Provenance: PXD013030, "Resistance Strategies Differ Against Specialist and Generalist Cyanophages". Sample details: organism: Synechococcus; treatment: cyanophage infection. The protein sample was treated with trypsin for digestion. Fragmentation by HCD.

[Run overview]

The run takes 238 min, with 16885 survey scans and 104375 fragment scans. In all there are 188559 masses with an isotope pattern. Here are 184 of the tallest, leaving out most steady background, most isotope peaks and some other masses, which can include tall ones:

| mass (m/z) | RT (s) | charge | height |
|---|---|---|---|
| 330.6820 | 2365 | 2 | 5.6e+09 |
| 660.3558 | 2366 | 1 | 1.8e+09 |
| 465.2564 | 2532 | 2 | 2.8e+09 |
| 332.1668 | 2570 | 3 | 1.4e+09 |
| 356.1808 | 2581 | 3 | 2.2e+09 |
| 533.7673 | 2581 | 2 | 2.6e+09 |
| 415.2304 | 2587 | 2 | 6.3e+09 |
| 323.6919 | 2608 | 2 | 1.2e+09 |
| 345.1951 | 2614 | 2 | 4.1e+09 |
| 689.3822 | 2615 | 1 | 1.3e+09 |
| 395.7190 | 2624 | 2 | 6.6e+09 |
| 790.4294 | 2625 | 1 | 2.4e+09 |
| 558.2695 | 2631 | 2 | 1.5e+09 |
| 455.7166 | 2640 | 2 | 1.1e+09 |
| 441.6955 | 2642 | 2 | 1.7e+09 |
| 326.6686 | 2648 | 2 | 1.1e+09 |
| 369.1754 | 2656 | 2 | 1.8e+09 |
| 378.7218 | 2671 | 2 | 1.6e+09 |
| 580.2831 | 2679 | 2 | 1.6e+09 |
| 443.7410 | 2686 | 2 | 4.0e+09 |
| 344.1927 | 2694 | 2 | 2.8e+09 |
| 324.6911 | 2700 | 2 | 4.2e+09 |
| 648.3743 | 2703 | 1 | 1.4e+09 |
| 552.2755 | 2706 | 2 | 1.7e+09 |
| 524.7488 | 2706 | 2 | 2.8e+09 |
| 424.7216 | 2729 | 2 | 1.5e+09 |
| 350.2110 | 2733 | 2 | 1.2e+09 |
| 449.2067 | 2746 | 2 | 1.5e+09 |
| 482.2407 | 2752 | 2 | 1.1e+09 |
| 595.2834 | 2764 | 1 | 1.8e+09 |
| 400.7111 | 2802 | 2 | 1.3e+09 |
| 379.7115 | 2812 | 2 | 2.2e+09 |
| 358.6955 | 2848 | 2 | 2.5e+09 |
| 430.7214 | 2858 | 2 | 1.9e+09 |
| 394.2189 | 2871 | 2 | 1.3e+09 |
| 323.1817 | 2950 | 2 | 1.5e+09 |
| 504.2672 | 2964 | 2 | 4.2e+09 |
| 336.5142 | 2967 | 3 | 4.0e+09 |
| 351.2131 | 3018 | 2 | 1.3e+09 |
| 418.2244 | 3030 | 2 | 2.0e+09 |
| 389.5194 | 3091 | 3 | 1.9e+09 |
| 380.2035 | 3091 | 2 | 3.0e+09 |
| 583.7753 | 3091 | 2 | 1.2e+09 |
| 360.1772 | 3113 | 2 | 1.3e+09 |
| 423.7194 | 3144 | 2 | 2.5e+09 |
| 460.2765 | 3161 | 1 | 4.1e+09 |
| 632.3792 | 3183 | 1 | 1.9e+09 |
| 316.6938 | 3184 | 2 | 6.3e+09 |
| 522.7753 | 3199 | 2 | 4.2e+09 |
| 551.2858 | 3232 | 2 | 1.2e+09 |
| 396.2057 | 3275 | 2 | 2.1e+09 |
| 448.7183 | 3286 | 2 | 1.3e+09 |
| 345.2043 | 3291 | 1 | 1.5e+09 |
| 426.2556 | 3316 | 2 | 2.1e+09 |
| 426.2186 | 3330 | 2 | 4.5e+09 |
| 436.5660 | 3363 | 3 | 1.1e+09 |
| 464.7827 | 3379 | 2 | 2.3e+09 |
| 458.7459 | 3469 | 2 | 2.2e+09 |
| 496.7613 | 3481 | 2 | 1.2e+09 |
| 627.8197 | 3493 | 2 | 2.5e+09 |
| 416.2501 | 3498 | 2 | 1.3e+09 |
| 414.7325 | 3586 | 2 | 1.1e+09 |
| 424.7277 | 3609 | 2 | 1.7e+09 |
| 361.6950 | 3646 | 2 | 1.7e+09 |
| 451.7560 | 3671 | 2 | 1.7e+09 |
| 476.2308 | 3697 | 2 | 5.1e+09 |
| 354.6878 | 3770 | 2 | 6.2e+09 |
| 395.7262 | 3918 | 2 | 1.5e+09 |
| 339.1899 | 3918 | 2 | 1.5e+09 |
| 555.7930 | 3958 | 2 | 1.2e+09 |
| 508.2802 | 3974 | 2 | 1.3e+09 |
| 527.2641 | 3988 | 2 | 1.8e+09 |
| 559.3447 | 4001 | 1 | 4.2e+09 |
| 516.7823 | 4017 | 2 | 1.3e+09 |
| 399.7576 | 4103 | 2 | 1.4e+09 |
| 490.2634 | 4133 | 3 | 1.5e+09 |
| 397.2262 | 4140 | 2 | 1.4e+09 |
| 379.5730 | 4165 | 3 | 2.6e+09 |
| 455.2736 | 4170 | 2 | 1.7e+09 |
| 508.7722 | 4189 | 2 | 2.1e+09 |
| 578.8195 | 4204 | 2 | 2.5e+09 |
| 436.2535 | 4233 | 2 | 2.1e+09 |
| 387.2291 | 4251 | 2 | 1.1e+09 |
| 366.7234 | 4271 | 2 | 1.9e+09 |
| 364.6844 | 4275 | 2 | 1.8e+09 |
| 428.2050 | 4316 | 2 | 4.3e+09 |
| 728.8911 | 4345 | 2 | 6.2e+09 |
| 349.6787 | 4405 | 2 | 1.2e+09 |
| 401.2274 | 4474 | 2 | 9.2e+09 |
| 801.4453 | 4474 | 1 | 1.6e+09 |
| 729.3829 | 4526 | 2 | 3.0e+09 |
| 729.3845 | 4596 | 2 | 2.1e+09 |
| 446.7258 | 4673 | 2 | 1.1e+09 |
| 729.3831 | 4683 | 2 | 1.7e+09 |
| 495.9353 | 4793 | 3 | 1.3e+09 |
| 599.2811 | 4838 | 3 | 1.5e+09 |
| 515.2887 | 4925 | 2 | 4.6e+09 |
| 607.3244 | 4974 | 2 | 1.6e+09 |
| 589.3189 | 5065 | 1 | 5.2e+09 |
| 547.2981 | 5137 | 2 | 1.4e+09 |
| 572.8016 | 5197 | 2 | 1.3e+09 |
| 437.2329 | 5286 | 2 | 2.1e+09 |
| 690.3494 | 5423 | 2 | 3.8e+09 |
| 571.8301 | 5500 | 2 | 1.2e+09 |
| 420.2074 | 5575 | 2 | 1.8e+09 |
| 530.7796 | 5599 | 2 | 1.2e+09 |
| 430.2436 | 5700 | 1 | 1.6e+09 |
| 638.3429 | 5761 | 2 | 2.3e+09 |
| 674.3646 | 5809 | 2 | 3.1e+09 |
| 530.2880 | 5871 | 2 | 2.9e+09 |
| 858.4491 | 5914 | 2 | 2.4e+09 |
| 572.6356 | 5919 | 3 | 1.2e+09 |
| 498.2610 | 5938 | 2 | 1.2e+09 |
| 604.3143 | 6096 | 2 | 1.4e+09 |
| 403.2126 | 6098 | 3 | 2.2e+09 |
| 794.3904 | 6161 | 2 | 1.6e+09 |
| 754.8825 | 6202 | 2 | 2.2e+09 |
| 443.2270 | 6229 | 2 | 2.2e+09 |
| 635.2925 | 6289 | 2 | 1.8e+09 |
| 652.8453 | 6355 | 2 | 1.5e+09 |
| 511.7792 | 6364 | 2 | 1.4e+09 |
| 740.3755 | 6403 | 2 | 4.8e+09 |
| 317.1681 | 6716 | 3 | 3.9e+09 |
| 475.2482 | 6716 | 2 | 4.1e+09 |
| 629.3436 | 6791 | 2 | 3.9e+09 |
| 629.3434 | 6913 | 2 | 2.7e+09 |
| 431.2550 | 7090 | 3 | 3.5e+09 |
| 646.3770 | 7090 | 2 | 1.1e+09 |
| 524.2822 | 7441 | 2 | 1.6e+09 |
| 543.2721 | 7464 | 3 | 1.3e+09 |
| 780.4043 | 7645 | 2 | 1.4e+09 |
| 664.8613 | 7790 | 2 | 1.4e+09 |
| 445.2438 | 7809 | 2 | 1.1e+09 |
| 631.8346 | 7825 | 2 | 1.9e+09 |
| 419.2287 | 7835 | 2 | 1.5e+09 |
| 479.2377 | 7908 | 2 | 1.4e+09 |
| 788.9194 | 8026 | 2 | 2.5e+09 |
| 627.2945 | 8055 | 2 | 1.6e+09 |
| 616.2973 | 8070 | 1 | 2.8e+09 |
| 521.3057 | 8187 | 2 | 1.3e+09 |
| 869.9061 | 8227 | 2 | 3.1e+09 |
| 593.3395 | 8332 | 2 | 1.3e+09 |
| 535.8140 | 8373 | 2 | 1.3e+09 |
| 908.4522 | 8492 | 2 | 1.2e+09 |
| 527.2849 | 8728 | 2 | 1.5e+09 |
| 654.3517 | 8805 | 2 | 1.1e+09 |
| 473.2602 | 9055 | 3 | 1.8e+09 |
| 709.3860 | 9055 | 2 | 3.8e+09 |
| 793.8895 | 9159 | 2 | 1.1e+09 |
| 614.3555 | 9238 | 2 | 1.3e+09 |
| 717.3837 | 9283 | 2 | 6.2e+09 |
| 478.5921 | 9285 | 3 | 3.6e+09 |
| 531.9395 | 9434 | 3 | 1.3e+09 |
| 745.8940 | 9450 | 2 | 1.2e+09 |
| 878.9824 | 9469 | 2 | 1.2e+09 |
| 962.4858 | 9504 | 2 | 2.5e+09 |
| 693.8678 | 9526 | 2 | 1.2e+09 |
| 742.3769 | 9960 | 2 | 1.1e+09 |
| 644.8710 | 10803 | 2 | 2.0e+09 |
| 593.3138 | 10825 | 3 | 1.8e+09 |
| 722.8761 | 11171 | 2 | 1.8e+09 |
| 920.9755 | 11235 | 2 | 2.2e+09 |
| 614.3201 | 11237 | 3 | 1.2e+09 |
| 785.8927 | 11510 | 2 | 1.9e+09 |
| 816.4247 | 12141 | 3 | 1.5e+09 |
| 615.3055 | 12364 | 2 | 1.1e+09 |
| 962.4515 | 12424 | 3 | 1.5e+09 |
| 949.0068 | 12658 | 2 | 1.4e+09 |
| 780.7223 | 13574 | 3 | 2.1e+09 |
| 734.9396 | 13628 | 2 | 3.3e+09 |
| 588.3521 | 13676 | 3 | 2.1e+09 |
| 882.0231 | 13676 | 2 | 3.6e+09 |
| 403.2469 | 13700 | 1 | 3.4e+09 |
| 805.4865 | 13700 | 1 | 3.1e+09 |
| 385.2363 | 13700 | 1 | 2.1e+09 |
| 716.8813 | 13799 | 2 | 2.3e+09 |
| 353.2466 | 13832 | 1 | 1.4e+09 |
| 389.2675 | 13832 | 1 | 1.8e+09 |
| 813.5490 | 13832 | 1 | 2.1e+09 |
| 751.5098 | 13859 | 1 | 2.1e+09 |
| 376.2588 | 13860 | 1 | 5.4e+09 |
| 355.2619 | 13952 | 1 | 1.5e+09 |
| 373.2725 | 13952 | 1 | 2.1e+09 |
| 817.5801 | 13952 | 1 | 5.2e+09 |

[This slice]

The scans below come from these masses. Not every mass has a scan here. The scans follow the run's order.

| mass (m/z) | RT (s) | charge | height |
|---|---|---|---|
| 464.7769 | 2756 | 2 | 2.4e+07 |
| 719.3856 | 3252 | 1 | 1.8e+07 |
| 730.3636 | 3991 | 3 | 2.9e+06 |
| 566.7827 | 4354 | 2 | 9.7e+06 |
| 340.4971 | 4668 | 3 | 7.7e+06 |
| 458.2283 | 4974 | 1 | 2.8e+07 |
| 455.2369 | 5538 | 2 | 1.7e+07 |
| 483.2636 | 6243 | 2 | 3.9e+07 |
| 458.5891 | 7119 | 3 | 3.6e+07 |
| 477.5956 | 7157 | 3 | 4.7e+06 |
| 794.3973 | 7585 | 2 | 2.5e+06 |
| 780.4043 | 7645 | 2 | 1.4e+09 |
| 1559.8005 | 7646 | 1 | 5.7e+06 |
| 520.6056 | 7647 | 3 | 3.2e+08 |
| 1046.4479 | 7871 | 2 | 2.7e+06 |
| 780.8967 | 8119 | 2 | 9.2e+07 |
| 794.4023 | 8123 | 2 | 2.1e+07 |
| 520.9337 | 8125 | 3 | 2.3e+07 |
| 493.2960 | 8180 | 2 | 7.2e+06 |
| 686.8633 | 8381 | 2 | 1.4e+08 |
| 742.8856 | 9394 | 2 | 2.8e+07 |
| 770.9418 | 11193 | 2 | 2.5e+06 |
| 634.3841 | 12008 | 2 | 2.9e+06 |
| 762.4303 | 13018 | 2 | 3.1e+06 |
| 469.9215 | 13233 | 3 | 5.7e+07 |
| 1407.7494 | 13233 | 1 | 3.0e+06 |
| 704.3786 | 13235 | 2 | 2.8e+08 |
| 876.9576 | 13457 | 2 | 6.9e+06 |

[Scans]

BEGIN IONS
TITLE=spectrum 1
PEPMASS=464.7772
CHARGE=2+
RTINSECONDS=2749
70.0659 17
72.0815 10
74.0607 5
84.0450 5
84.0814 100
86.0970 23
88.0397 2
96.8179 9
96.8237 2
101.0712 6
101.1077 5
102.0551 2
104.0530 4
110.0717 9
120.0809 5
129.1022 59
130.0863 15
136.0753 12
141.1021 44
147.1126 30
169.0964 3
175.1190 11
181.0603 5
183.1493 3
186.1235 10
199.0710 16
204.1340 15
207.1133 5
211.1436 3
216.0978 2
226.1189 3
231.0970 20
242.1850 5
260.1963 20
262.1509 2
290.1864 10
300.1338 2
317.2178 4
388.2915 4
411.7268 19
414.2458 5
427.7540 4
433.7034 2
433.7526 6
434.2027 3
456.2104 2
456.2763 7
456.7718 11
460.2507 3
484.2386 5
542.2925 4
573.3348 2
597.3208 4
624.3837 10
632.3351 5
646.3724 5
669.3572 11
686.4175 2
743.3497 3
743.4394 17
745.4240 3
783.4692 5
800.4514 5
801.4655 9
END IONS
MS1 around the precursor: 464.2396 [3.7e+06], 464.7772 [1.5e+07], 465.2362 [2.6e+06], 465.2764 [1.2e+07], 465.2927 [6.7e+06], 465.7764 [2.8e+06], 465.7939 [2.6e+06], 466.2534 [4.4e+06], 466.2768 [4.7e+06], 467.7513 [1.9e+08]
Assignment: [Carbamidomethyl]-KPGTVEIK
ID confidence: about even, 45%
Other possibilities: K[Carbamidomethyl]PGTVEIK (less likely, 15%)
Too few site-determining ions to place the modification firmly.
Peaks accounted for (top candidate): imm. P at 70.0659, imm. V at 72.0815, imm. T at 74.0607, imm. E-H2O at 84.0450, imm. K-NH3 at 84.0814, imm. L/I at 86.0970, imm. K at 101.1077, imm. E at 102.0551, y1-H2O at 129.1022, y1-NH3 at 130.0863, y1 at 147.1126, b1 at 186.1235, y2-H2O at 242.1850, y2 at 260.1963, b5-NH3++ at 262.1509, PGTVE internal at 484.2386, PGTVEI internal at 597.3208, y6 at 646.3724, b6 at 669.3572

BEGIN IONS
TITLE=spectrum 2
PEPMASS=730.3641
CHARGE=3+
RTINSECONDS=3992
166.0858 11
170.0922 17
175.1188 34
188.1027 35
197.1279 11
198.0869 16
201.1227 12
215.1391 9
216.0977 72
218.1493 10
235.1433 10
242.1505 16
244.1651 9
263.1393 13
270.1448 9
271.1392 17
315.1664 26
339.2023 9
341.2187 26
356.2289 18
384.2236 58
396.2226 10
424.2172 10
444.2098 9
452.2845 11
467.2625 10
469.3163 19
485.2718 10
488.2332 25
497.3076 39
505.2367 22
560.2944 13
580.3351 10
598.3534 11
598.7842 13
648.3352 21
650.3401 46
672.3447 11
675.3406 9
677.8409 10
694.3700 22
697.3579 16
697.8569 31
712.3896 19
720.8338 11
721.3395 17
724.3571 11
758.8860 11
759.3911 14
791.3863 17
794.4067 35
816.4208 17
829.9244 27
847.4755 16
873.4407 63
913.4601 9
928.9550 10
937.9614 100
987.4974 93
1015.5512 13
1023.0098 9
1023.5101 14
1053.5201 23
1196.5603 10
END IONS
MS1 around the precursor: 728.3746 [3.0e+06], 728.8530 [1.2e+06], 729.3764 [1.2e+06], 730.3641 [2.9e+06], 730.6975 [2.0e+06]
Assignment: [Carbamidomethyl]-SAVESAAEAETRPSTSAKPSR
ID confidence: less likely, 35%
Peaks accounted for: y1 at 175.1188, a2 at 188.1027, b2-H2O at 198.0869, b2 at 216.0977, b3 at 315.1664, SAKP internal at 384.2236, b4 at 444.2098, y12-NH3++ at 650.3401, y13++ at 694.3700, parent-H2O+++ at 724.3571, y14++ at 758.8860, y14++ iso1 at 759.3911, y15++ at 794.4067, y8-NH3 at 816.4208, y16++ at 829.9244, y17++ at 873.4407, y18-H2O++ at 928.9550, y18++ at 937.9614, y19++ at 987.4974, y20++ at 1023.0098, y20++ iso1 at 1023.5101

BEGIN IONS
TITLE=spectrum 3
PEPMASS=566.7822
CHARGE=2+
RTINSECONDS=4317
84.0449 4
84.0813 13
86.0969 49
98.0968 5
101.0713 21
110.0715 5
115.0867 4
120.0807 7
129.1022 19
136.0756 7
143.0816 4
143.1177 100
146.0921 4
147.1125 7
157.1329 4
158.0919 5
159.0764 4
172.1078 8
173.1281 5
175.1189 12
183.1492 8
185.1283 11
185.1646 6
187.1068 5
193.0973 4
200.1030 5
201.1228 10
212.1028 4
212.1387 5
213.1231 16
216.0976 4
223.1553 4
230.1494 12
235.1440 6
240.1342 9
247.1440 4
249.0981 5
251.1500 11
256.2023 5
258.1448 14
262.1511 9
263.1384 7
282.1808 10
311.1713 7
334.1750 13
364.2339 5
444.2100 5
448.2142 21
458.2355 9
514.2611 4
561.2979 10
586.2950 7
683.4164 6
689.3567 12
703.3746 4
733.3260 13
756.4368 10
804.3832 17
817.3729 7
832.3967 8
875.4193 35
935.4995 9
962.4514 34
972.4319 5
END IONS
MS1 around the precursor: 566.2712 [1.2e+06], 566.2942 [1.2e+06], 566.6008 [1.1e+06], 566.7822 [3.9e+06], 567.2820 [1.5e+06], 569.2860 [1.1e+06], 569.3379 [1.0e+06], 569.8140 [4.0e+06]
Assignment: [Carbamidomethyl]-LSADQIGESR
ID confidence: highly likely, 85%
Peaks accounted for: imm. E-H2O at 84.0449, imm. L/I at 86.0969, imm. Q at 101.0713, a1 at 143.1177, y1-NH3 at 158.0919, SA internal at 159.0764, y1 at 175.1189, a2 at 230.1494, b2-H2O at 240.1342, b2 at 258.1448, y2 at 262.1511, b3-H2O at 311.1713, b4 at 444.2100, y4 at 448.2142, y5 at 561.2979, y6 at 689.3567, y7 at 804.3832, y8 at 875.4193, y9 at 962.4514

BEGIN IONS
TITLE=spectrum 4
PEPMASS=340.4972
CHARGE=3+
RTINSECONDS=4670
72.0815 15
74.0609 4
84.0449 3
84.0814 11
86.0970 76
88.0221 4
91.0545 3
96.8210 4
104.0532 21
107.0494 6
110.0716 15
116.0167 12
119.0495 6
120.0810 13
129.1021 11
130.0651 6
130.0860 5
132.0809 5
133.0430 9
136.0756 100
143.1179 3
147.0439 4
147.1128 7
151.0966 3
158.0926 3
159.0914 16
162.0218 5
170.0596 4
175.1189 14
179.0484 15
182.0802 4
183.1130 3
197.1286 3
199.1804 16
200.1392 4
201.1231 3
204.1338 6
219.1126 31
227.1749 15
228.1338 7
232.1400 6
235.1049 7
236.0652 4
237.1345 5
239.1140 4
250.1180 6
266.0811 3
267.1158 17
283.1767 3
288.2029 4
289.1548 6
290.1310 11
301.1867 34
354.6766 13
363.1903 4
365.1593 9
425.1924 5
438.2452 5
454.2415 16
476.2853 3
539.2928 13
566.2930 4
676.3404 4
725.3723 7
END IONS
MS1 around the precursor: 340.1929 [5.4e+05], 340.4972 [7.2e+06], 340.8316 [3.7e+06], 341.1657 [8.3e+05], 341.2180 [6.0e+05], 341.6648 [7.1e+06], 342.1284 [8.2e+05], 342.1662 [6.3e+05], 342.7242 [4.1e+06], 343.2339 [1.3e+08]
Assignment: YMWTHPGK
ID confidence: almost certain, 99%
Peaks accounted for: y1++ at 74.0609, imm. K-NH3 at 84.0814, imm. M at 104.0532, imm. H at 110.0716, y1-H2O at 129.1021, y1-NH3 at 130.0860, imm. Y at 136.0756, y1 at 147.1128, y3++ at 151.0966, imm. W at 159.0914, y2 at 204.1338, a2 at 267.1158, y3-H2O at 283.1767, y3 at 301.1867, y6-NH3++ at 354.6766, y6++ at 363.1903, WTH internal at 425.1924, y4 at 438.2452, y5 at 539.2928, y6 at 725.3723

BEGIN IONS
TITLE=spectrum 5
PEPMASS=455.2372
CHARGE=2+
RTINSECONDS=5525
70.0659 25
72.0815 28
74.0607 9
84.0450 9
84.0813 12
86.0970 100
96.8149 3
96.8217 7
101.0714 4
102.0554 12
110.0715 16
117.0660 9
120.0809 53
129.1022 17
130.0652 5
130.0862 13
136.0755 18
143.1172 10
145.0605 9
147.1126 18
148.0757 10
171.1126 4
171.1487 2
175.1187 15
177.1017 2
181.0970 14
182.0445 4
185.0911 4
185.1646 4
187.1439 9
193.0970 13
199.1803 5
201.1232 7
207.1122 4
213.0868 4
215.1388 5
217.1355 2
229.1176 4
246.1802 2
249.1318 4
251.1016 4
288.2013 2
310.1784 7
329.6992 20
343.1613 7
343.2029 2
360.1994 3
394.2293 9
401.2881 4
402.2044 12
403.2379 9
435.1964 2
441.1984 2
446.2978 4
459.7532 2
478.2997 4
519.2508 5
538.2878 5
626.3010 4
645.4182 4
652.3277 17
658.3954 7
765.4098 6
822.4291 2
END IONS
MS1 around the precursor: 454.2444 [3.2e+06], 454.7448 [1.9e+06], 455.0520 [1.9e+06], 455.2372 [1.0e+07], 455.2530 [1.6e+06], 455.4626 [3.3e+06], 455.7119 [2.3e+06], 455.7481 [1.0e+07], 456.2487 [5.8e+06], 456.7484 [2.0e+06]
Assignment: SGLNDLYK
ID confidence: highly likely, 90%
Peaks accounted for: imm. K-NH3 at 84.0813, imm. L/I at 86.0970, a2 at 117.0660, y1-H2O at 129.1022, y1-NH3 at 130.0862, imm. Y at 136.0755, b2 at 145.0605, y1 at 147.1126, y2 at 310.1784, LND internal at 343.1613, y4 at 538.2878, y5 at 652.3277, y6 at 765.4098, y7 at 822.4291

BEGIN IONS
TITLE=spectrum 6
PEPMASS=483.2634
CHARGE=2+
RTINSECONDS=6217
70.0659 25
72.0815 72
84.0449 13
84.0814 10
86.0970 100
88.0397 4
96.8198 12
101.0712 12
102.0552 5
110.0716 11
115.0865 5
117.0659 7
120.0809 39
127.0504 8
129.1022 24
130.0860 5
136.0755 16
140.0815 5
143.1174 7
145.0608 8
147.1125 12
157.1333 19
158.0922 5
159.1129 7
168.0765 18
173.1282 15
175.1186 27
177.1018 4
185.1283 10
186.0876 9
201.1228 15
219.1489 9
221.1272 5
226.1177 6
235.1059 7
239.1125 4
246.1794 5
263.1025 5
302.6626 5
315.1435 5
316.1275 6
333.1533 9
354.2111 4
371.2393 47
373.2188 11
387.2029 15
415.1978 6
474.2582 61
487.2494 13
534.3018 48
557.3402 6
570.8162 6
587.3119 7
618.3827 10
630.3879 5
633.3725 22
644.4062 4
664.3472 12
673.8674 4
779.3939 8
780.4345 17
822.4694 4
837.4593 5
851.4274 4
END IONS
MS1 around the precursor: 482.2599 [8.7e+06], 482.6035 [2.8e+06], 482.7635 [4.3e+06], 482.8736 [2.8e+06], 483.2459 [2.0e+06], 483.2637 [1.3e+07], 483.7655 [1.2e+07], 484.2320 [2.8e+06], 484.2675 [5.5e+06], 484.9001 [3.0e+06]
Assignment: QGFVYPVR
ID confidence: almost certain, 99%
Peaks accounted for: imm. P at 70.0659, imm. V at 72.0815, imm. Q-NH3 at 84.0449, a1 at 101.0712, imm. F at 120.0809, imm. Y at 136.0755, a2 at 158.0922, b2-H2O at 168.0765, y1 at 175.1186, b2 at 186.0876, b3-H2O at 315.1435, b3-NH3 at 316.1275, b3 at 333.1533, y3-NH3 at 354.2111, y3 at 371.2393, b4-NH3 at 415.1978, parent-H2O++ at 474.2582, y4 at 534.3018, y5 at 633.3725, y6 at 780.4345, y7 at 837.4593

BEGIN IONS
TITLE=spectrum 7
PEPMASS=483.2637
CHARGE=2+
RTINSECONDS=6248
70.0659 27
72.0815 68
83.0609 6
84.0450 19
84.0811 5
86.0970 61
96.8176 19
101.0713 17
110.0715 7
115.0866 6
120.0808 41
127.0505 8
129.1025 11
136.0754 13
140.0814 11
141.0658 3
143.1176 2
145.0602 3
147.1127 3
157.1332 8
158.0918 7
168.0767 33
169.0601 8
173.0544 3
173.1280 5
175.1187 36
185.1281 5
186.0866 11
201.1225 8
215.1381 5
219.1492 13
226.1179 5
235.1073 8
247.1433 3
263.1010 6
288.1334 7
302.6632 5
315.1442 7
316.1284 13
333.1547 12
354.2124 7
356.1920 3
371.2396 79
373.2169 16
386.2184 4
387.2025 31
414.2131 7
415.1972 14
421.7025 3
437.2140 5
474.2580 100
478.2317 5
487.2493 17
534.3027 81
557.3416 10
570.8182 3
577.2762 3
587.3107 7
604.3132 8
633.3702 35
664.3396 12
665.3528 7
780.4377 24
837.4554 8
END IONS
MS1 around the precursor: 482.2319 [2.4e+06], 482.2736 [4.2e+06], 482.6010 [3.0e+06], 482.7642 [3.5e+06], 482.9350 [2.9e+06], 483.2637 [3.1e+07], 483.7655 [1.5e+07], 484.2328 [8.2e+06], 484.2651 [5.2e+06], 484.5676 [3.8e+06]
The same precursor as scan 6. Recurring here: scan 6's b2, b3, y1, y3, y4, y5, y6 and y7.
Assignment: QGFVYPVR
ID confidence: almost certain, 99%
Peaks accounted for: imm. P at 70.0659, imm. V at 72.0815, imm. Q-NH3 at 84.0450, a1 at 101.0713, imm. F at 120.0808, imm. Y at 136.0754, a2 at 158.0918, b2-H2O at 168.0767, b2-NH3 at 169.0601, y1 at 175.1187, b2 at 186.0866, FV-CO internal at 219.1492, FV internal at 247.1433, b3-H2O at 315.1442, b3-NH3 at 316.1284, b3 at 333.1547, y3-NH3 at 354.2124, y3 at 371.2396, b4-H2O at 414.2131, b4-NH3 at 415.1972, parent-H2O++ at 474.2580, y4 at 534.3027, b5-H2O at 577.2762, y5 at 633.3702, y6 at 780.4377, y7 at 837.4554

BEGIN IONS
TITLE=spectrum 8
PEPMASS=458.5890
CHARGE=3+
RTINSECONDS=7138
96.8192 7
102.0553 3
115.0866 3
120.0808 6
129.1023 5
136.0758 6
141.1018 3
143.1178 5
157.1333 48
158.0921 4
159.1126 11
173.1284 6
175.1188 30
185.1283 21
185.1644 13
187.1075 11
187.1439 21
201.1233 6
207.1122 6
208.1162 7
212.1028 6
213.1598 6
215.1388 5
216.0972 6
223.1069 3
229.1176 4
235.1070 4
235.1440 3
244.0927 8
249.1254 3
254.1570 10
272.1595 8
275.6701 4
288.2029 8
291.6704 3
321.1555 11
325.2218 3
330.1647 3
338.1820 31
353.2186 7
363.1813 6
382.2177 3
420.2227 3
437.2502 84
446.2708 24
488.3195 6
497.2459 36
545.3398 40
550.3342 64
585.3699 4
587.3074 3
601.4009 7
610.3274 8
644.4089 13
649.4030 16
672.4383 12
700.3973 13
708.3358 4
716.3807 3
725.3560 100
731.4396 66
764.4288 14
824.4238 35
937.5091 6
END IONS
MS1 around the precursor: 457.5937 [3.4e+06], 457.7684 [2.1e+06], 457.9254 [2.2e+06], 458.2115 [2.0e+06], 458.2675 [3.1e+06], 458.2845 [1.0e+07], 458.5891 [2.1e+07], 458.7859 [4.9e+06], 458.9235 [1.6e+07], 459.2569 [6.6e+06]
Assignment: RPQDLDVIVYR
ID confidence: almost certain, 99%
Peaks accounted for: imm. Y at 136.0758, y1-NH3 at 158.0921, y1 at 175.1188, VI-CO internal at 185.1644, DL-CO internal at 201.1233, VI internal at 213.1598, QD-CO internal at 216.0972, DL internal at 229.1176, QD internal at 244.0927, b4++ at 249.1254, y4++ at 275.6701, y2-NH3 at 321.1555, y2 at 338.1820, b6++ at 363.1813, b3 at 382.2177, y3-NH3 at 420.2227, y3 at 437.2502, b4 at 497.2459, y4 at 550.3342, b5 at 610.3274, y5 at 649.4030, b6-NH3 at 708.3358, b6 at 725.3560, y6 at 764.4288, b7 at 824.4238, b8 at 937.5091

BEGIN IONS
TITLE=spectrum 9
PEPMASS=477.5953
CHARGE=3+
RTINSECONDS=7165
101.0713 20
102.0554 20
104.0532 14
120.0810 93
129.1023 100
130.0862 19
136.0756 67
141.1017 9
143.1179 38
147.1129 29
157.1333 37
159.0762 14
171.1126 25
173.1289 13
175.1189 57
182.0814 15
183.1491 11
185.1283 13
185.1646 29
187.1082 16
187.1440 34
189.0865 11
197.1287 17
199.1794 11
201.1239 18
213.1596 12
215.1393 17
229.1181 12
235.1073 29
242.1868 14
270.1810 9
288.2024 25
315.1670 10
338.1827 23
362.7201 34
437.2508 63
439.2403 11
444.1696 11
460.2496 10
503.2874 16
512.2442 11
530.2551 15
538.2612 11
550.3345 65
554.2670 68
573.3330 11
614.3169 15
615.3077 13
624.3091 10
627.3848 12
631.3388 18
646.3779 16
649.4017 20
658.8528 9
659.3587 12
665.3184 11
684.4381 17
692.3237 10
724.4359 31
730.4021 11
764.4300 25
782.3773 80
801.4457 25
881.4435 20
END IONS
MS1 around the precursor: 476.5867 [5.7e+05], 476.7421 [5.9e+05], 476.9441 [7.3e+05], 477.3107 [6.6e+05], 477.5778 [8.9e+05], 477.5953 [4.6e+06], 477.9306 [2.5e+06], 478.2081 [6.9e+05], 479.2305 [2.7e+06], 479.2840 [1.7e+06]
Against scan 8, this peptide measures about 57.02 Da heavier. Shared peaks include scan 8's y1, y2, y3, y4, y5 and y6. Moved by the same mass: scan 8's b3 to 439.2403, b4 to 554.2670, b6 to 782.3773, b7 to 881.4435.
Assignment: [Carbamidomethyl]-RPQDLDVIVYR
ID confidence: more likely than not, 65%
Peaks accounted for: imm. Q at 101.0713, imm. Y at 136.0756, y1 at 175.1189, y2 at 338.1827, y3 at 437.2508, b3 at 439.2403, y4 at 550.3345, b4 at 554.2670, y5 at 649.4017, y6 at 764.4300, b6 at 782.3773, b7 at 881.4435

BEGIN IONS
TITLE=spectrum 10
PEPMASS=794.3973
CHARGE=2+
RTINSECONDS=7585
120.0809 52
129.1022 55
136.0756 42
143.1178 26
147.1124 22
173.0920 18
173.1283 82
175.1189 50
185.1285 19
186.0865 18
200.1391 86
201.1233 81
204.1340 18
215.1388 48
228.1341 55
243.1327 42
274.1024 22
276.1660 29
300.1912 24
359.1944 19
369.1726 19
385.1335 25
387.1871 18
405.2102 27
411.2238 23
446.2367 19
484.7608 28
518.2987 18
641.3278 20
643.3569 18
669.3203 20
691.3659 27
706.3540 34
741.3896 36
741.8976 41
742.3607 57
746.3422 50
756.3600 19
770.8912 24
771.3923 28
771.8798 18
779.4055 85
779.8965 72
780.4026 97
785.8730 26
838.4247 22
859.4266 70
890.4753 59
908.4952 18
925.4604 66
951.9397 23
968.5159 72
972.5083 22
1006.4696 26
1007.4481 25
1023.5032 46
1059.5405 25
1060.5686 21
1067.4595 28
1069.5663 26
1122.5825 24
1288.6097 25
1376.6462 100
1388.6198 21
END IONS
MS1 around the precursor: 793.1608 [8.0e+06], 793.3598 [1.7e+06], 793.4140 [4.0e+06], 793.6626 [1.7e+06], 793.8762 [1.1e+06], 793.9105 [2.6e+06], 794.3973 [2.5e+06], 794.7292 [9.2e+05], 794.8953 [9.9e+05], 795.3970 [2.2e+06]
Assignment: SIVS[Formyl]NSIINADAEAR
ID confidence: highly likely, 85%
Peaks accounted for: a2 at 173.1283, y1 at 175.1189, b2 at 201.1233, b3 at 300.1912, y4 at 446.2367, y7 at 746.3422, y8 at 859.4266, y9 at 972.5083, y10 at 1059.5405, y12 at 1288.6097

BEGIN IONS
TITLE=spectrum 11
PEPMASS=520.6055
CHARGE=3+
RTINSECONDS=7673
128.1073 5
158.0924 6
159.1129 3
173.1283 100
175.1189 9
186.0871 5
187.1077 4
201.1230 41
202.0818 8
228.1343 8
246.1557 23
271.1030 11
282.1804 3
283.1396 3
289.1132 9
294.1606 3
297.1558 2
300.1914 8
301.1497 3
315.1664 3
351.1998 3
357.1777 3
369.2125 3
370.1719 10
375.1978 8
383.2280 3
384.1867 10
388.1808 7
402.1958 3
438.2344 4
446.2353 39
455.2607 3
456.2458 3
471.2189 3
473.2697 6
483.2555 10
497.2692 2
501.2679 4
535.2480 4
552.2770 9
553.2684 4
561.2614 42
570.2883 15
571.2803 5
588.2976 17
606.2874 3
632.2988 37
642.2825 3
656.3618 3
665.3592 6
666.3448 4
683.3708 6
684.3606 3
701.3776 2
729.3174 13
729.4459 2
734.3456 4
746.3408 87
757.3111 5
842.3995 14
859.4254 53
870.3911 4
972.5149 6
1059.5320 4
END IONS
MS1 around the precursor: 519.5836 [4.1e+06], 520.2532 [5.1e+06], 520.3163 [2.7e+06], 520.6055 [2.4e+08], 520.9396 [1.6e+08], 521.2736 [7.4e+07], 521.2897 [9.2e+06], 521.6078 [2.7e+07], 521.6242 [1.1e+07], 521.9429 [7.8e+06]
Compared with scan 10, the neutral mass is about 27.99 Da lighter. The peaks in common include scan 10's b2, b3, y1, y4, y7, y8, y9 and y10.
Assignment: SIVSNSIINADAEAR
ID confidence: almost certain, 99%
Peaks accounted for: y1-NH3 at 158.0924, VS-CO internal at 159.1129, a2 at 173.1283, y1 at 175.1189, NA internal at 186.0871, VS internal at 187.1077, b2 at 201.1230, SN internal at 202.0818, IN internal at 228.1343, y2 at 246.1557, SNS-H2O internal at 271.1030, b3-H2O at 282.1804, VSN-H2O internal at 283.1396, SNS internal at 289.1132, NSI-H2O internal at 297.1558, b3 at 300.1914, VSN internal at 301.1497, NSI internal at 315.1664, b4-H2O at 369.2125, y3 at 375.1978, VSNS internal at 388.1808, SNSI internal at 402.1958, y4 at 446.2353, a5 at 473.2697, b5-H2O at 483.2555, b5 at 501.2679, y5 at 561.2614, b6-H2O at 570.2883, b6 at 588.2976, y6 at 632.2988, b7-H2O at 683.3708, b7-NH3 at 684.3606, b7 at 701.3776, y7-NH3 at 729.3174, y7 at 746.3408, y8-NH3 at 842.3995, y8 at 859.4254, y9 at 972.5149, y10 at 1059.5320

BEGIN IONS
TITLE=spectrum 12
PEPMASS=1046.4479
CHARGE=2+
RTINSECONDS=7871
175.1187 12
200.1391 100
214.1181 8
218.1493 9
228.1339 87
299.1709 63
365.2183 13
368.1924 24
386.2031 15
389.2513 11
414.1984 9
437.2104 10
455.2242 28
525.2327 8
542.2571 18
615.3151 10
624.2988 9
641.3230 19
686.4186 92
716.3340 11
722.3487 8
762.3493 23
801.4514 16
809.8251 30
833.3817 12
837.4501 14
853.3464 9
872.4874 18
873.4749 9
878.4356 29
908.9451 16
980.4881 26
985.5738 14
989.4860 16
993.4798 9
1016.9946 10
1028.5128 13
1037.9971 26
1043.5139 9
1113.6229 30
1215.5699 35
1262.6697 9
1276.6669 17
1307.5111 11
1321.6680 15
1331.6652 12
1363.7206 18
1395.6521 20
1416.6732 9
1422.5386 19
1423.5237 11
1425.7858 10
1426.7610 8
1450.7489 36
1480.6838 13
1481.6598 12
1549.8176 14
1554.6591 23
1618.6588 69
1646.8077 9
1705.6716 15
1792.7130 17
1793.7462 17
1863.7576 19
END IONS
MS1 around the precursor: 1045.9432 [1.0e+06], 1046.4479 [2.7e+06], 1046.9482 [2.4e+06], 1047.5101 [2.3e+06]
Assignment: not identified

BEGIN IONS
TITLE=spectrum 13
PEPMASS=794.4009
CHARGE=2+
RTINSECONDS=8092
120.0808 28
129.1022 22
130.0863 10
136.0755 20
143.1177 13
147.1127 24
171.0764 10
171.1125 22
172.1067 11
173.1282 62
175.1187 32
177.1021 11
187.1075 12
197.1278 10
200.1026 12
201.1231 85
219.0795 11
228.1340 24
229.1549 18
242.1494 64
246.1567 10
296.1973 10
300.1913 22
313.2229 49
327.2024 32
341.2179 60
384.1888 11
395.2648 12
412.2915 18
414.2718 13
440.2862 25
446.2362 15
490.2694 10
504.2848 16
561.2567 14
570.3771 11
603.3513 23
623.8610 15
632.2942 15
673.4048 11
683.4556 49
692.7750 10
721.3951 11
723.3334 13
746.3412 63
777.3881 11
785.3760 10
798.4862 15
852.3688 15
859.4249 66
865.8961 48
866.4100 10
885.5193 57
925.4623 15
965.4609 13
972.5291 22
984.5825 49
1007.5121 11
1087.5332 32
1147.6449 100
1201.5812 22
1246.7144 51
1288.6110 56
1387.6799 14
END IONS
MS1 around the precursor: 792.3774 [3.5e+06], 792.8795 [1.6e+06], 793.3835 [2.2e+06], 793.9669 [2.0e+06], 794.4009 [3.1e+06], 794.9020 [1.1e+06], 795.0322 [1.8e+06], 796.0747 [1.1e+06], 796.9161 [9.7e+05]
Same precursor as scan 10, but 8 min later. A modification may sit on another residue here, which would move the fragments between the two sites. Recurring here: that scan's b2, b3, y1, y4, y7, y8 and y12.
Assignment: SIVSNS[Formyl]IINADAEAR
ID confidence: highly likely, 90%
Peaks accounted for: a2 at 173.1282, y1 at 175.1187, b2 at 201.1231, y2 at 246.1567, b3 at 300.1913, IIN internal at 341.2179, y4 at 446.2362, y5 at 561.2567, y6 at 632.2942, y7 at 746.3412, y8 at 859.4249, y10 at 1087.5332, y11 at 1201.5812, y12 at 1288.6110, y13 at 1387.6799

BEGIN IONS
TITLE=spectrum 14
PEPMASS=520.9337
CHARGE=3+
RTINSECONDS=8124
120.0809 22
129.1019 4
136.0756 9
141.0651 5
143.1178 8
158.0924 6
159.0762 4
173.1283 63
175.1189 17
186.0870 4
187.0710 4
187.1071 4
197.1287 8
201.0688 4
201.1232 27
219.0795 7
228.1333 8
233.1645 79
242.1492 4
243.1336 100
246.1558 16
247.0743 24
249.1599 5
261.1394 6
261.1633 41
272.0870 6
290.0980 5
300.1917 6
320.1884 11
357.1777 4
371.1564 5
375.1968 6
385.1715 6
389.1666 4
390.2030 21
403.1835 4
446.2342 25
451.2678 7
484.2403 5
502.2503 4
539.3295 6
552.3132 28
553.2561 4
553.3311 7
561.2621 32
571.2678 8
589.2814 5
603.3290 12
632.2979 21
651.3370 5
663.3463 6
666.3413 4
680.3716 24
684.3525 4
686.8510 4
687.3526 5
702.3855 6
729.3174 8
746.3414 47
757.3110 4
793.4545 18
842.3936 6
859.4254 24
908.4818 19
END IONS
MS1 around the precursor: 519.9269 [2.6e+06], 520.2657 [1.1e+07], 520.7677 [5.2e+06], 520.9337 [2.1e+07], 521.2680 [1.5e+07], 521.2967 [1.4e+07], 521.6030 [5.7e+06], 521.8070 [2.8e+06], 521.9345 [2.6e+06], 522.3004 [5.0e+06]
Against scan 11, this peptide measures about 0.98 Da heavier. Recurring here: that scan's y1, y2, y3, y4, y5, y6, y7 and y8. Moved by the same mass: that scan's b5 to 502.2503, b6 to 589.2814.
Assignment: SIVSN[Deamidated]SIINADAEAR
ID confidence: almost certain, 98%
Peaks accounted for: y1-NH3 at 158.0924, a2 at 173.1283, y1 at 175.1189, b2 at 201.1232, y2 at 246.1558, SN[Deamidated]S-H2O internal at 272.0870, SN[Deamidated]S internal at 290.0980, b3 at 300.1917, y3 at 375.1968, VSN[Deamidated]S internal at 389.1666, SN[Deamidated]SI internal at 403.1835, y4 at 446.2342, b5-H2O at 484.2403, b5 at 502.2503, y5 at 561.2621, b6-H2O at 571.2678, b6 at 589.2814, y6 at 632.2979, b7-H2O at 684.3525, y7-NH3 at 729.3174, y7 at 746.3414, y8-NH3 at 842.3936, y8 at 859.4254

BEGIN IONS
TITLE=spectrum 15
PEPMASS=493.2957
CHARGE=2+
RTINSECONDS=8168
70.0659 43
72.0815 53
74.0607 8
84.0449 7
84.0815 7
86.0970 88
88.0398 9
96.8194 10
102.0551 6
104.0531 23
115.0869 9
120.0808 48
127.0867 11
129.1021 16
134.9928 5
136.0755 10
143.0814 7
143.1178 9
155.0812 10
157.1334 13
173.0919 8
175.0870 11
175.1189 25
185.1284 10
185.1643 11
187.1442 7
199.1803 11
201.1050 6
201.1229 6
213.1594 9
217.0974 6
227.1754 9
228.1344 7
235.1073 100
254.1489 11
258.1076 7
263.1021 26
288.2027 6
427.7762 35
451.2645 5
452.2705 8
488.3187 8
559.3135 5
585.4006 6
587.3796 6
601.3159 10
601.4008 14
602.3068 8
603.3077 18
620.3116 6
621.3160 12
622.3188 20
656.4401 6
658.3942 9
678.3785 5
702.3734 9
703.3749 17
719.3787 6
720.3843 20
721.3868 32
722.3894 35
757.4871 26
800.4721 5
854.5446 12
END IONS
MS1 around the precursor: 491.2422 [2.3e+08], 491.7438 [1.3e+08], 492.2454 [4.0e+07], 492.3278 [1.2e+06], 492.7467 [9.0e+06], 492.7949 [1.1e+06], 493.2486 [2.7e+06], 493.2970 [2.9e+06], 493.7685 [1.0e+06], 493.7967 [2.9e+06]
Assignment: MPGVLLTVR
ID confidence: more likely than not, 80%
Peaks accounted for: imm. P at 70.0659, imm. V at 72.0815, imm. T at 74.0607, imm. L/I at 86.0970, imm. M at 104.0531, y1 at 175.1189, a2 at 201.1050, PGV internal at 254.1489, y8++ at 427.7762, y4 at 488.3187, y5 at 601.4008, y7 at 757.4871, y8 at 854.5446

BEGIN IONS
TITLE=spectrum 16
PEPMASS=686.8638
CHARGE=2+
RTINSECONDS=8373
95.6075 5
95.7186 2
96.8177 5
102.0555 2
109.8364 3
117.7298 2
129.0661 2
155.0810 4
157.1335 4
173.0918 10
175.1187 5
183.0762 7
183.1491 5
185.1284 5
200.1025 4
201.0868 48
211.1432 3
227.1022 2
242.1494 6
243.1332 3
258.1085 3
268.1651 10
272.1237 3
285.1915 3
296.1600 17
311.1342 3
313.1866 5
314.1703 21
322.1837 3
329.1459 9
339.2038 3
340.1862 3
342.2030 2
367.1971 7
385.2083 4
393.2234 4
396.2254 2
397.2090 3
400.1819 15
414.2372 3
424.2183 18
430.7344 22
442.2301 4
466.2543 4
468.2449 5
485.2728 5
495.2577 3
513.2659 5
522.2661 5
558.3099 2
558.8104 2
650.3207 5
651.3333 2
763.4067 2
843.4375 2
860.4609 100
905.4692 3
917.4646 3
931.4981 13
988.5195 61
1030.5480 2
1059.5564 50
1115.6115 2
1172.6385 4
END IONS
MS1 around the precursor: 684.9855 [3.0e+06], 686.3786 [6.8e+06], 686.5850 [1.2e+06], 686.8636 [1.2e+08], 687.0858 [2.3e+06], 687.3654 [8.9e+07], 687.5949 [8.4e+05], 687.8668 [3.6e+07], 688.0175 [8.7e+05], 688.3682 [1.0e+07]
Assignment: EAIAGAPLQEAFR
ID confidence: almost certain, 99%
Peaks accounted for: a1 at 102.0555, AG internal at 129.0661, AI-CO internal at 157.1335, a2 at 173.0918, y1 at 175.1187, b2-H2O at 183.0762, PL-CO internal at 183.1491, AI internal at 185.1284, AGA internal at 200.1025, b2 at 201.0868, PL internal at 211.1432, LQ internal at 242.1494, QE internal at 258.1085, b3-H2O at 296.1600, QEA-H2O internal at 311.1342, AIAG internal at 313.1866, b3 at 314.1703, y2 at 322.1837, QEA internal at 329.1459, PLQ internal at 339.2038, b4-H2O at 367.1971, b4 at 385.2083, y3 at 393.2234, a5 at 414.2372, b5-H2O at 424.2183, y7++ at 430.7344, b5 at 442.2301, y8++ at 466.2543, PLQE internal at 468.2449, a6 at 485.2728, b6-H2O at 495.2577, b6 at 513.2659, y4 at 522.2661, y5 at 650.3207, y6 at 763.4067, y7-NH3 at 843.4375, y7 at 860.4609, y8 at 931.4981, y9 at 988.5195, y10 at 1059.5564, y11 at 1172.6385

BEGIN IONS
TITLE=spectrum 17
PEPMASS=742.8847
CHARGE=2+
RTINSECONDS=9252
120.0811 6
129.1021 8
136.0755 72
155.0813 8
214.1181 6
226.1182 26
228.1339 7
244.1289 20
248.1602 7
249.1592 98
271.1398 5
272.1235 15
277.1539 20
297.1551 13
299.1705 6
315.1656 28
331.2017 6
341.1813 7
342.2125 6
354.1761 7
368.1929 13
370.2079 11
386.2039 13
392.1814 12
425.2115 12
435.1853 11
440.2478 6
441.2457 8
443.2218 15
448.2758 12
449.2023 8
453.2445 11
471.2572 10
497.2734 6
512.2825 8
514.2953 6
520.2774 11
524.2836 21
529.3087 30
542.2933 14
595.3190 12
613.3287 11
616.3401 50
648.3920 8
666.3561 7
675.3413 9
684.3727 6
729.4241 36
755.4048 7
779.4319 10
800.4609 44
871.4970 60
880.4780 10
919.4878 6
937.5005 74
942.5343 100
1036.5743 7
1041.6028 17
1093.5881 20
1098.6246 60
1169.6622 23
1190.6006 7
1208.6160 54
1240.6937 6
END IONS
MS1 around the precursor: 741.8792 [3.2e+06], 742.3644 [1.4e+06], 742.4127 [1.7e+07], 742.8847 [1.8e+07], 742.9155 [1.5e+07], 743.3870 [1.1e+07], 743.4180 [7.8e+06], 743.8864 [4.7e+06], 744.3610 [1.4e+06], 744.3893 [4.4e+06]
Assignment: YIDGVGTMSLSITK
ID confidence: almost certain, 99%
Peaks accounted for: y1-H2O at 129.1021, imm. Y at 136.0755, GVG internal at 214.1181, y2 at 248.1602, a2 at 249.1592, DGV internal at 272.1235, b2 at 277.1539, b3 at 392.1814, y4 at 448.2758, b4 at 449.2023, y6 at 648.3920, y7 at 779.4319, y8 at 880.4780, y9-H2O at 919.4878, y9 at 937.5005, y10 at 1036.5743, y11 at 1093.5881, y12-H2O at 1190.6006, y12 at 1208.6160
Probably co-isolated: ATAAAGVAAALSPLSGR (2+), giving b3 at 244.1289, b4 at 315.1656, b5 at 386.2039, b6 at 443.2218, y5 at 529.3087, b7 at 542.2933, b8 at 613.3287, y6 at 616.3401, y7 at 729.4241, b10 at 755.4048, y8 at 800.4609, y9 at 871.4970, y10 at 942.5343, y11 at 1041.6028, y12 at 1098.6246, y13 at 1169.6622, y14 at 1240.6937

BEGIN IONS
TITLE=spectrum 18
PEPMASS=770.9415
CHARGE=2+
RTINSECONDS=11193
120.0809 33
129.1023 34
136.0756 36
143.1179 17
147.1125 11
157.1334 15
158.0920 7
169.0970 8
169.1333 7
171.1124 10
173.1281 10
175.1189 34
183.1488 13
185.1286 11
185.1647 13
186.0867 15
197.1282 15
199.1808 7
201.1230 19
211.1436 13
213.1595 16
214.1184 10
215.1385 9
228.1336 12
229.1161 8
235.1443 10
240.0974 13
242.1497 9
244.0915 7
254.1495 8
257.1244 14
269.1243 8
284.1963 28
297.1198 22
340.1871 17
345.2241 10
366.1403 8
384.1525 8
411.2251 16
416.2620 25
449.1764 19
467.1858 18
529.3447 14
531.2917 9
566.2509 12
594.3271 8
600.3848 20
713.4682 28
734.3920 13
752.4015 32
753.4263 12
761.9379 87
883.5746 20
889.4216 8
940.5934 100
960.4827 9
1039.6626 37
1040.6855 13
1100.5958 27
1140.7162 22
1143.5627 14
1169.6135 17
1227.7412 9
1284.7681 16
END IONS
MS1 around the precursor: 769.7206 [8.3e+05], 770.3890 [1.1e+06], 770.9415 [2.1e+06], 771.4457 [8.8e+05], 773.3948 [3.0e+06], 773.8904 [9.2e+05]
Assignment: QGAGSTVGGILAIGLAR
ID confidence: almost certain, 99%
Peaks accounted for: GI-CO internal at 143.1179, LA-CO internal at 157.1334, a2 at 158.0920, GI internal at 171.1124, TV-CO internal at 173.1281, y1 at 175.1189, LA internal at 185.1286, b2 at 186.0867, TV internal at 201.1230, VGG internal at 214.1184, GGI internal at 228.1336, b3-NH3 at 240.0974, AIG internal at 242.1497, b3 at 257.1244, GIL internal at 284.1963, b4-NH3 at 297.1198, b5-NH3 at 384.1525, y4 at 416.2620, y5 at 529.3447, y6 at 600.3848, y7 at 713.4682, parent-H2O++ at 761.9379, y9 at 883.5746, y10 at 940.5934, y11 at 1039.6626, y12 at 1140.7162, y13 at 1227.7412, y14 at 1284.7681

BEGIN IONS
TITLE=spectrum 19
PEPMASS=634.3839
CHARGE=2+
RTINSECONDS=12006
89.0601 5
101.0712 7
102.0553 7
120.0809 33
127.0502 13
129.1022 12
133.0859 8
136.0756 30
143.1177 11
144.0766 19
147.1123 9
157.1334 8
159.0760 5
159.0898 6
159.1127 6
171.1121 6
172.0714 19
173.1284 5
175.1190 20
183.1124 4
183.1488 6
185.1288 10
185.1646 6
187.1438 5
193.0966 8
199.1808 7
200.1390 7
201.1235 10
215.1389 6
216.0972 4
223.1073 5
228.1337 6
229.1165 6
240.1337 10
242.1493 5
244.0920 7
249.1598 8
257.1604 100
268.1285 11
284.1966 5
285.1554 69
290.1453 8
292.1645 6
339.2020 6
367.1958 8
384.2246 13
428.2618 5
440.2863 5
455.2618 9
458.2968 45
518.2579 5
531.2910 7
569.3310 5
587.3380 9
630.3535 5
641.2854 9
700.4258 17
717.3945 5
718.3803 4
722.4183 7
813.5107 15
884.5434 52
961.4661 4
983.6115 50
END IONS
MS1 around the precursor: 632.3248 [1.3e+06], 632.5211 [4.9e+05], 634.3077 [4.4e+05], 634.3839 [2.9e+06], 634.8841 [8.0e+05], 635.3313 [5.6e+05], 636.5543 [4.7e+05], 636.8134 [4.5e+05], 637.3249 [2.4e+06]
Assignment: [Carbamidomethyl]-NLVALLEPTLK
ID confidence: highly likely, 85%
Peaks accounted for: imm. E at 102.0553, y1-H2O at 129.1022, VA-CO internal at 143.1177, a1 at 144.0766, y1 at 147.1123, AL-CO internal at 157.1334, VA internal at 171.1121, b1 at 172.0714, AL internal at 185.1288, TL-CO internal at 187.1438, TL internal at 215.1389, a2 at 257.1604, b2-NH3 at 268.1285, LVA internal at 284.1966, b2 at 285.1554, b3-NH3 at 367.1958, b3 at 384.2246, y4-H2O at 440.2863, b4 at 455.2618, y4 at 458.2968, y5-H2O at 569.3310, y5 at 587.3380, y6 at 700.4258, y7 at 813.5107, y8 at 884.5434, y9 at 983.6115

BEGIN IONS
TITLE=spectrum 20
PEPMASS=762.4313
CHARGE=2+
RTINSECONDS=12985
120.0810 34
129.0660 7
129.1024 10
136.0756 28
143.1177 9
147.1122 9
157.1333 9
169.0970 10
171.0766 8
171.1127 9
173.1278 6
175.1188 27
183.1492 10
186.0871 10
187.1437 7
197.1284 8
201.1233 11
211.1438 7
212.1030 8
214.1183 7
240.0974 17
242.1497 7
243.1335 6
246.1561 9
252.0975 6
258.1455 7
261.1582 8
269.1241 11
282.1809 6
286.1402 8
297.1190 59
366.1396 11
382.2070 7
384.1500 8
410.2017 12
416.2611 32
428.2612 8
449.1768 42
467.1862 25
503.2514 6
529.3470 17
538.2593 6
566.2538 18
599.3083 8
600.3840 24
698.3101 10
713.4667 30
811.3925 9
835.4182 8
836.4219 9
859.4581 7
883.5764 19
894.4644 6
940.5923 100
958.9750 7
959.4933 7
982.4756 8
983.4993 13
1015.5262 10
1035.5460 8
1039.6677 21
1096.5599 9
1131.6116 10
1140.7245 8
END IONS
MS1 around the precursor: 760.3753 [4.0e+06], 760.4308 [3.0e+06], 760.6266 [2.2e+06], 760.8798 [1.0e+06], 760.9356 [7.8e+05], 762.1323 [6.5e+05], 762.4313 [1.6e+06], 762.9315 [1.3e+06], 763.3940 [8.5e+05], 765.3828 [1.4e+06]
Relative to scan 18, this peptide measures about 17.02 Da lighter. Shared peaks include scan 18's y1, y4, y5, y6, y7, y9, y10 and y11. Shifted by that mass: scan 18's b3 to 240.0974.
Assignment: [Gln->pyro-Glu]-QGAGSTVGGILAIGLAR
ID confidence: almost certain, 99%
Peaks accounted for: GA internal at 129.0660, GI-CO internal at 143.1177, GI internal at 171.1127, TV-CO internal at 173.1278, y1 at 175.1188, GAG internal at 186.0871, TV internal at 201.1233, a3 at 212.1030, VGG internal at 214.1183, b3 at 240.0974, AIG internal at 242.1497, y2 at 246.1561, TVG internal at 258.1455, a4 at 269.1241, b4 at 297.1190, b5-H2O at 366.1396, b5 at 384.1500, y4 at 416.2611, b6-H2O at 467.1862, y5 at 529.3470, b7-H2O at 566.2538, y6 at 600.3840, b9 at 698.3101, y7 at 713.4667, b10 at 811.3925, y9 at 883.5764, y10 at 940.5923, y11 at 1039.6677

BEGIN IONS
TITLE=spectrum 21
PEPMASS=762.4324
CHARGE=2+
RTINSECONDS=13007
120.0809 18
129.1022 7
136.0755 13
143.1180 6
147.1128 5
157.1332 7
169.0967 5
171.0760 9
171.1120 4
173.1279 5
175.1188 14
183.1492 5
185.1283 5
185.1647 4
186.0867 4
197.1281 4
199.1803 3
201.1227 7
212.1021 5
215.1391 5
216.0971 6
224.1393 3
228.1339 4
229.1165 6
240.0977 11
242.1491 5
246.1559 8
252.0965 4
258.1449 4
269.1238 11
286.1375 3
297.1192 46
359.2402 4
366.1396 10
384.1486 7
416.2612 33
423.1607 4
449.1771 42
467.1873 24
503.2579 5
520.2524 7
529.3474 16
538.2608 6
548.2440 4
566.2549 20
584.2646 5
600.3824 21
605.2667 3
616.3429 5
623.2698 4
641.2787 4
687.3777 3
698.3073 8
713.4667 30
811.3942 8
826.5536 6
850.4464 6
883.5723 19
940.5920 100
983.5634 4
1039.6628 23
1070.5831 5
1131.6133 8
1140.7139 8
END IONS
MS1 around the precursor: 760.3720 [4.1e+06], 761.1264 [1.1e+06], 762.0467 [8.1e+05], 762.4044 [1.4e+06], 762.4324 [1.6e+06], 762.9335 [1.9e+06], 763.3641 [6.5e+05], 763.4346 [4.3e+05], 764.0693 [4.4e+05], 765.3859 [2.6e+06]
The same precursor as scan 20 and at about the same time. The peaks in common include scan 20's y2, y4, y5, y6, y7, y9, y10 and y11.
Assignment: [Gln->pyro-Glu]-QGAGSTVGGILAIGLAR
ID confidence: almost certain, 99%
Peaks accounted for: GI-CO internal at 143.1180, LA-CO internal at 157.1332, GI internal at 171.1120, TV-CO internal at 173.1279, y1 at 175.1188, LA internal at 185.1283, GAG internal at 186.0867, TV internal at 201.1227, a3 at 212.1021, AGS internal at 216.0971, GGI internal at 228.1339, b3 at 240.0977, AIG internal at 242.1491, y2 at 246.1559, TVG internal at 258.1449, a4 at 269.1238, b4 at 297.1192, y3 at 359.2402, b5-H2O at 366.1396, b5 at 384.1486, y4 at 416.2612, b6-H2O at 467.1873, y5 at 529.3474, b7-H2O at 566.2549, b7 at 584.2646, y6 at 600.3824, b9 at 698.3073, y7 at 713.4667, b10 at 811.3942, y8 at 826.5536, y9 at 883.5723, y10 at 940.5920, y11 at 1039.6628, y12 at 1140.7139

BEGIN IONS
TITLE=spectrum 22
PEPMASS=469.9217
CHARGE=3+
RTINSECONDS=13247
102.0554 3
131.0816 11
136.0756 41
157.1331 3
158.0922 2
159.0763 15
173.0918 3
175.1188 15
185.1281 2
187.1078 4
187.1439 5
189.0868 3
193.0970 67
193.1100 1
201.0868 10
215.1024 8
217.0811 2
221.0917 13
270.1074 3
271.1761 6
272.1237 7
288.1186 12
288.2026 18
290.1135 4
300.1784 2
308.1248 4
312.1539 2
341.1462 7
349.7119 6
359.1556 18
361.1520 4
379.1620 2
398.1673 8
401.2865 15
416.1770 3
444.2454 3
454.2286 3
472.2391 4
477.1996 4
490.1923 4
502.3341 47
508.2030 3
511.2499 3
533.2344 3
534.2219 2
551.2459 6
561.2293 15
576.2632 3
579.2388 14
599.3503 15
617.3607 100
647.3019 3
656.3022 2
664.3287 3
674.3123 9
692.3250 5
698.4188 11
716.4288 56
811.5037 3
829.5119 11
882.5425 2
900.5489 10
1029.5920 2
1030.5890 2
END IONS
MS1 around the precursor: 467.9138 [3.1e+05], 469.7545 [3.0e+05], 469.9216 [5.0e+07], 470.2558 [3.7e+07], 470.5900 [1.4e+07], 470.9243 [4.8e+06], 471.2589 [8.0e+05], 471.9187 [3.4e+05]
Assignment: GYSAEAIVDTILR
ID confidence: almost certain, 99%
Peaks accounted for: imm. E at 102.0554, SA-CO internal at 131.0816, imm. Y at 136.0756, AI-CO internal at 157.1331, y1-NH3 at 158.0922, SA internal at 159.0763, AE-CO internal at 173.0918, y1 at 175.1188, AI internal at 185.1281, VD-CO internal at 187.1078, DT-CO internal at 189.0868, a2 at 193.0970, AE internal at 201.0868, VD internal at 215.1024, DT internal at 217.0811, b2 at 221.0917, SAE-H2O internal at 270.1074, y2-NH3 at 271.1761, AEA internal at 272.1237, SAE internal at 288.1186, y2 at 288.2026, b3-H2O at 290.1135, y5-H2O++ at 300.1784, b3 at 308.1248, y6-H2O++ at 349.7119, SAEA internal at 359.1556, b4-H2O at 361.1520, b4 at 379.1620, y3 at 401.2865, b5-H2O at 490.1923, y4 at 502.3341, b5 at 508.2030, a6 at 551.2459, b6-H2O at 561.2293, b6 at 579.2388, y5-H2O at 599.3503, y5 at 617.3607, a7 at 664.3287, b7-H2O at 674.3123, b7 at 692.3250, y6-H2O at 698.4188, y6 at 716.4288, y7-H2O at 811.5037, y7 at 829.5119, y8-H2O at 882.5425, y8 at 900.5489, y9 at 1029.5920, y9 iso1 at 1030.5890

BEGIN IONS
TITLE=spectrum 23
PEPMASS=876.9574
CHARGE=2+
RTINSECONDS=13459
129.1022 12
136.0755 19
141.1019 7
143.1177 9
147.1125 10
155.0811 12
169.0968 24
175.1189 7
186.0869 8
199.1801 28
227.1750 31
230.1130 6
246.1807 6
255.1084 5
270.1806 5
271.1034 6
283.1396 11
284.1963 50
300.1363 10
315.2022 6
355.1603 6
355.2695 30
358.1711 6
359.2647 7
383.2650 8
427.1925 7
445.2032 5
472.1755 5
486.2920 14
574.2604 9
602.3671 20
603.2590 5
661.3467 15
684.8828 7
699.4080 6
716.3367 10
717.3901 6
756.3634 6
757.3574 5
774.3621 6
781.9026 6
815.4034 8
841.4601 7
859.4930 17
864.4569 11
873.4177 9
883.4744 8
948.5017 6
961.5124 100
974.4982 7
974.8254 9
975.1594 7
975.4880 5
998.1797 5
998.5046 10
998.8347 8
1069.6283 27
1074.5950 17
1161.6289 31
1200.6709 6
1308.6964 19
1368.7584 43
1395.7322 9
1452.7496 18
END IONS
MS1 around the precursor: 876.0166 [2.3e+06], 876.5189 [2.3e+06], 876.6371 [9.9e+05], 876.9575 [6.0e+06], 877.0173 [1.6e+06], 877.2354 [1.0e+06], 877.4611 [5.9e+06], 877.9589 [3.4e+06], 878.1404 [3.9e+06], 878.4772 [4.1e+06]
Assignment: ATQGSFSLPFDGWLVK
ID confidence: highly likely, 90%
Peaks accounted for: y1-H2O at 129.1022, y1 at 147.1125, b2-H2O at 155.0811, y2 at 246.1807, b3-H2O at 283.1396, b4 at 358.1711, y3 at 359.2647, b5-H2O at 427.1925, b5 at 445.2032, b6-H2O at 574.2604, y5 at 602.3671, PFDGW internal at 603.2590, PFDGWL internal at 716.3367, y6 at 717.3901, y14-H2O++ at 781.9026, y7 at 864.4569, y8 at 961.5124, y9 at 1074.5950, y10 at 1161.6289, y11 at 1308.6964, y12 at 1395.7322, y13 at 1452.7496

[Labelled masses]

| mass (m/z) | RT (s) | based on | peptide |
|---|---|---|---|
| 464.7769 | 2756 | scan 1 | [Carbamidomethyl]-KPGTVEIK (only a guess) |
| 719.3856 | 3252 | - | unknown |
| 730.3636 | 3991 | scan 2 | [Carbamidomethyl]-SAVESAAEAETRPSTSAKPSR (only a guess) |
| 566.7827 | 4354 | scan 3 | [Carbamidomethyl]-LSADQIGESR |
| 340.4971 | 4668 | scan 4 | YMWTHPGK |
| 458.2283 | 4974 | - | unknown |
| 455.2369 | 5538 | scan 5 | SGLNDLYK |
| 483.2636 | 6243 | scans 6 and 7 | QGFVYPVR |
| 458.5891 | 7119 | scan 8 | RPQDLDVIVYR |
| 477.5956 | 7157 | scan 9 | [Carbamidomethyl]-RPQDLDVIVYR (uncertain) |
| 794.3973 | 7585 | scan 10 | SIVS[Formyl]NSIINADAEAR |
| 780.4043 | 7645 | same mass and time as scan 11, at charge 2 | SIVSNSIINADAEAR |
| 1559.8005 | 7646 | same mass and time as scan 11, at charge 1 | SIVSNSIINADAEAR |
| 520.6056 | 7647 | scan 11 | SIVSNSIINADAEAR |
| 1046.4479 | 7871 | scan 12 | unknown |
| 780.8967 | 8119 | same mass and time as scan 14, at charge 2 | SIVSN[Deamidated]SIINADAEAR |
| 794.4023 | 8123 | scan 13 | SIVSNS[Formyl]IINADAEAR |
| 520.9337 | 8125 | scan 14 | SIVSN[Deamidated]SIINADAEAR |
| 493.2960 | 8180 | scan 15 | MPGVLLTVR (uncertain) |
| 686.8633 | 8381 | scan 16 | EAIAGAPLQEAFR |
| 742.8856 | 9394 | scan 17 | YIDGVGTMSLSITK |
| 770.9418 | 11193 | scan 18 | QGAGSTVGGILAIGLAR |
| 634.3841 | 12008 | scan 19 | [Carbamidomethyl]-NLVALLEPTLK |
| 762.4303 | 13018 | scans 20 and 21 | [Gln->pyro-Glu]-QGAGSTVGGILAIGLAR |
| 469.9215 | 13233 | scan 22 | GYSAEAIVDTILR |
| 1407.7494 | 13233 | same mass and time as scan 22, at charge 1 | GYSAEAIVDTILR |
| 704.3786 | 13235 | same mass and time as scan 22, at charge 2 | GYSAEAIVDTILR |
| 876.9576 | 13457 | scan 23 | ATQGSFSLPFDGWLVK |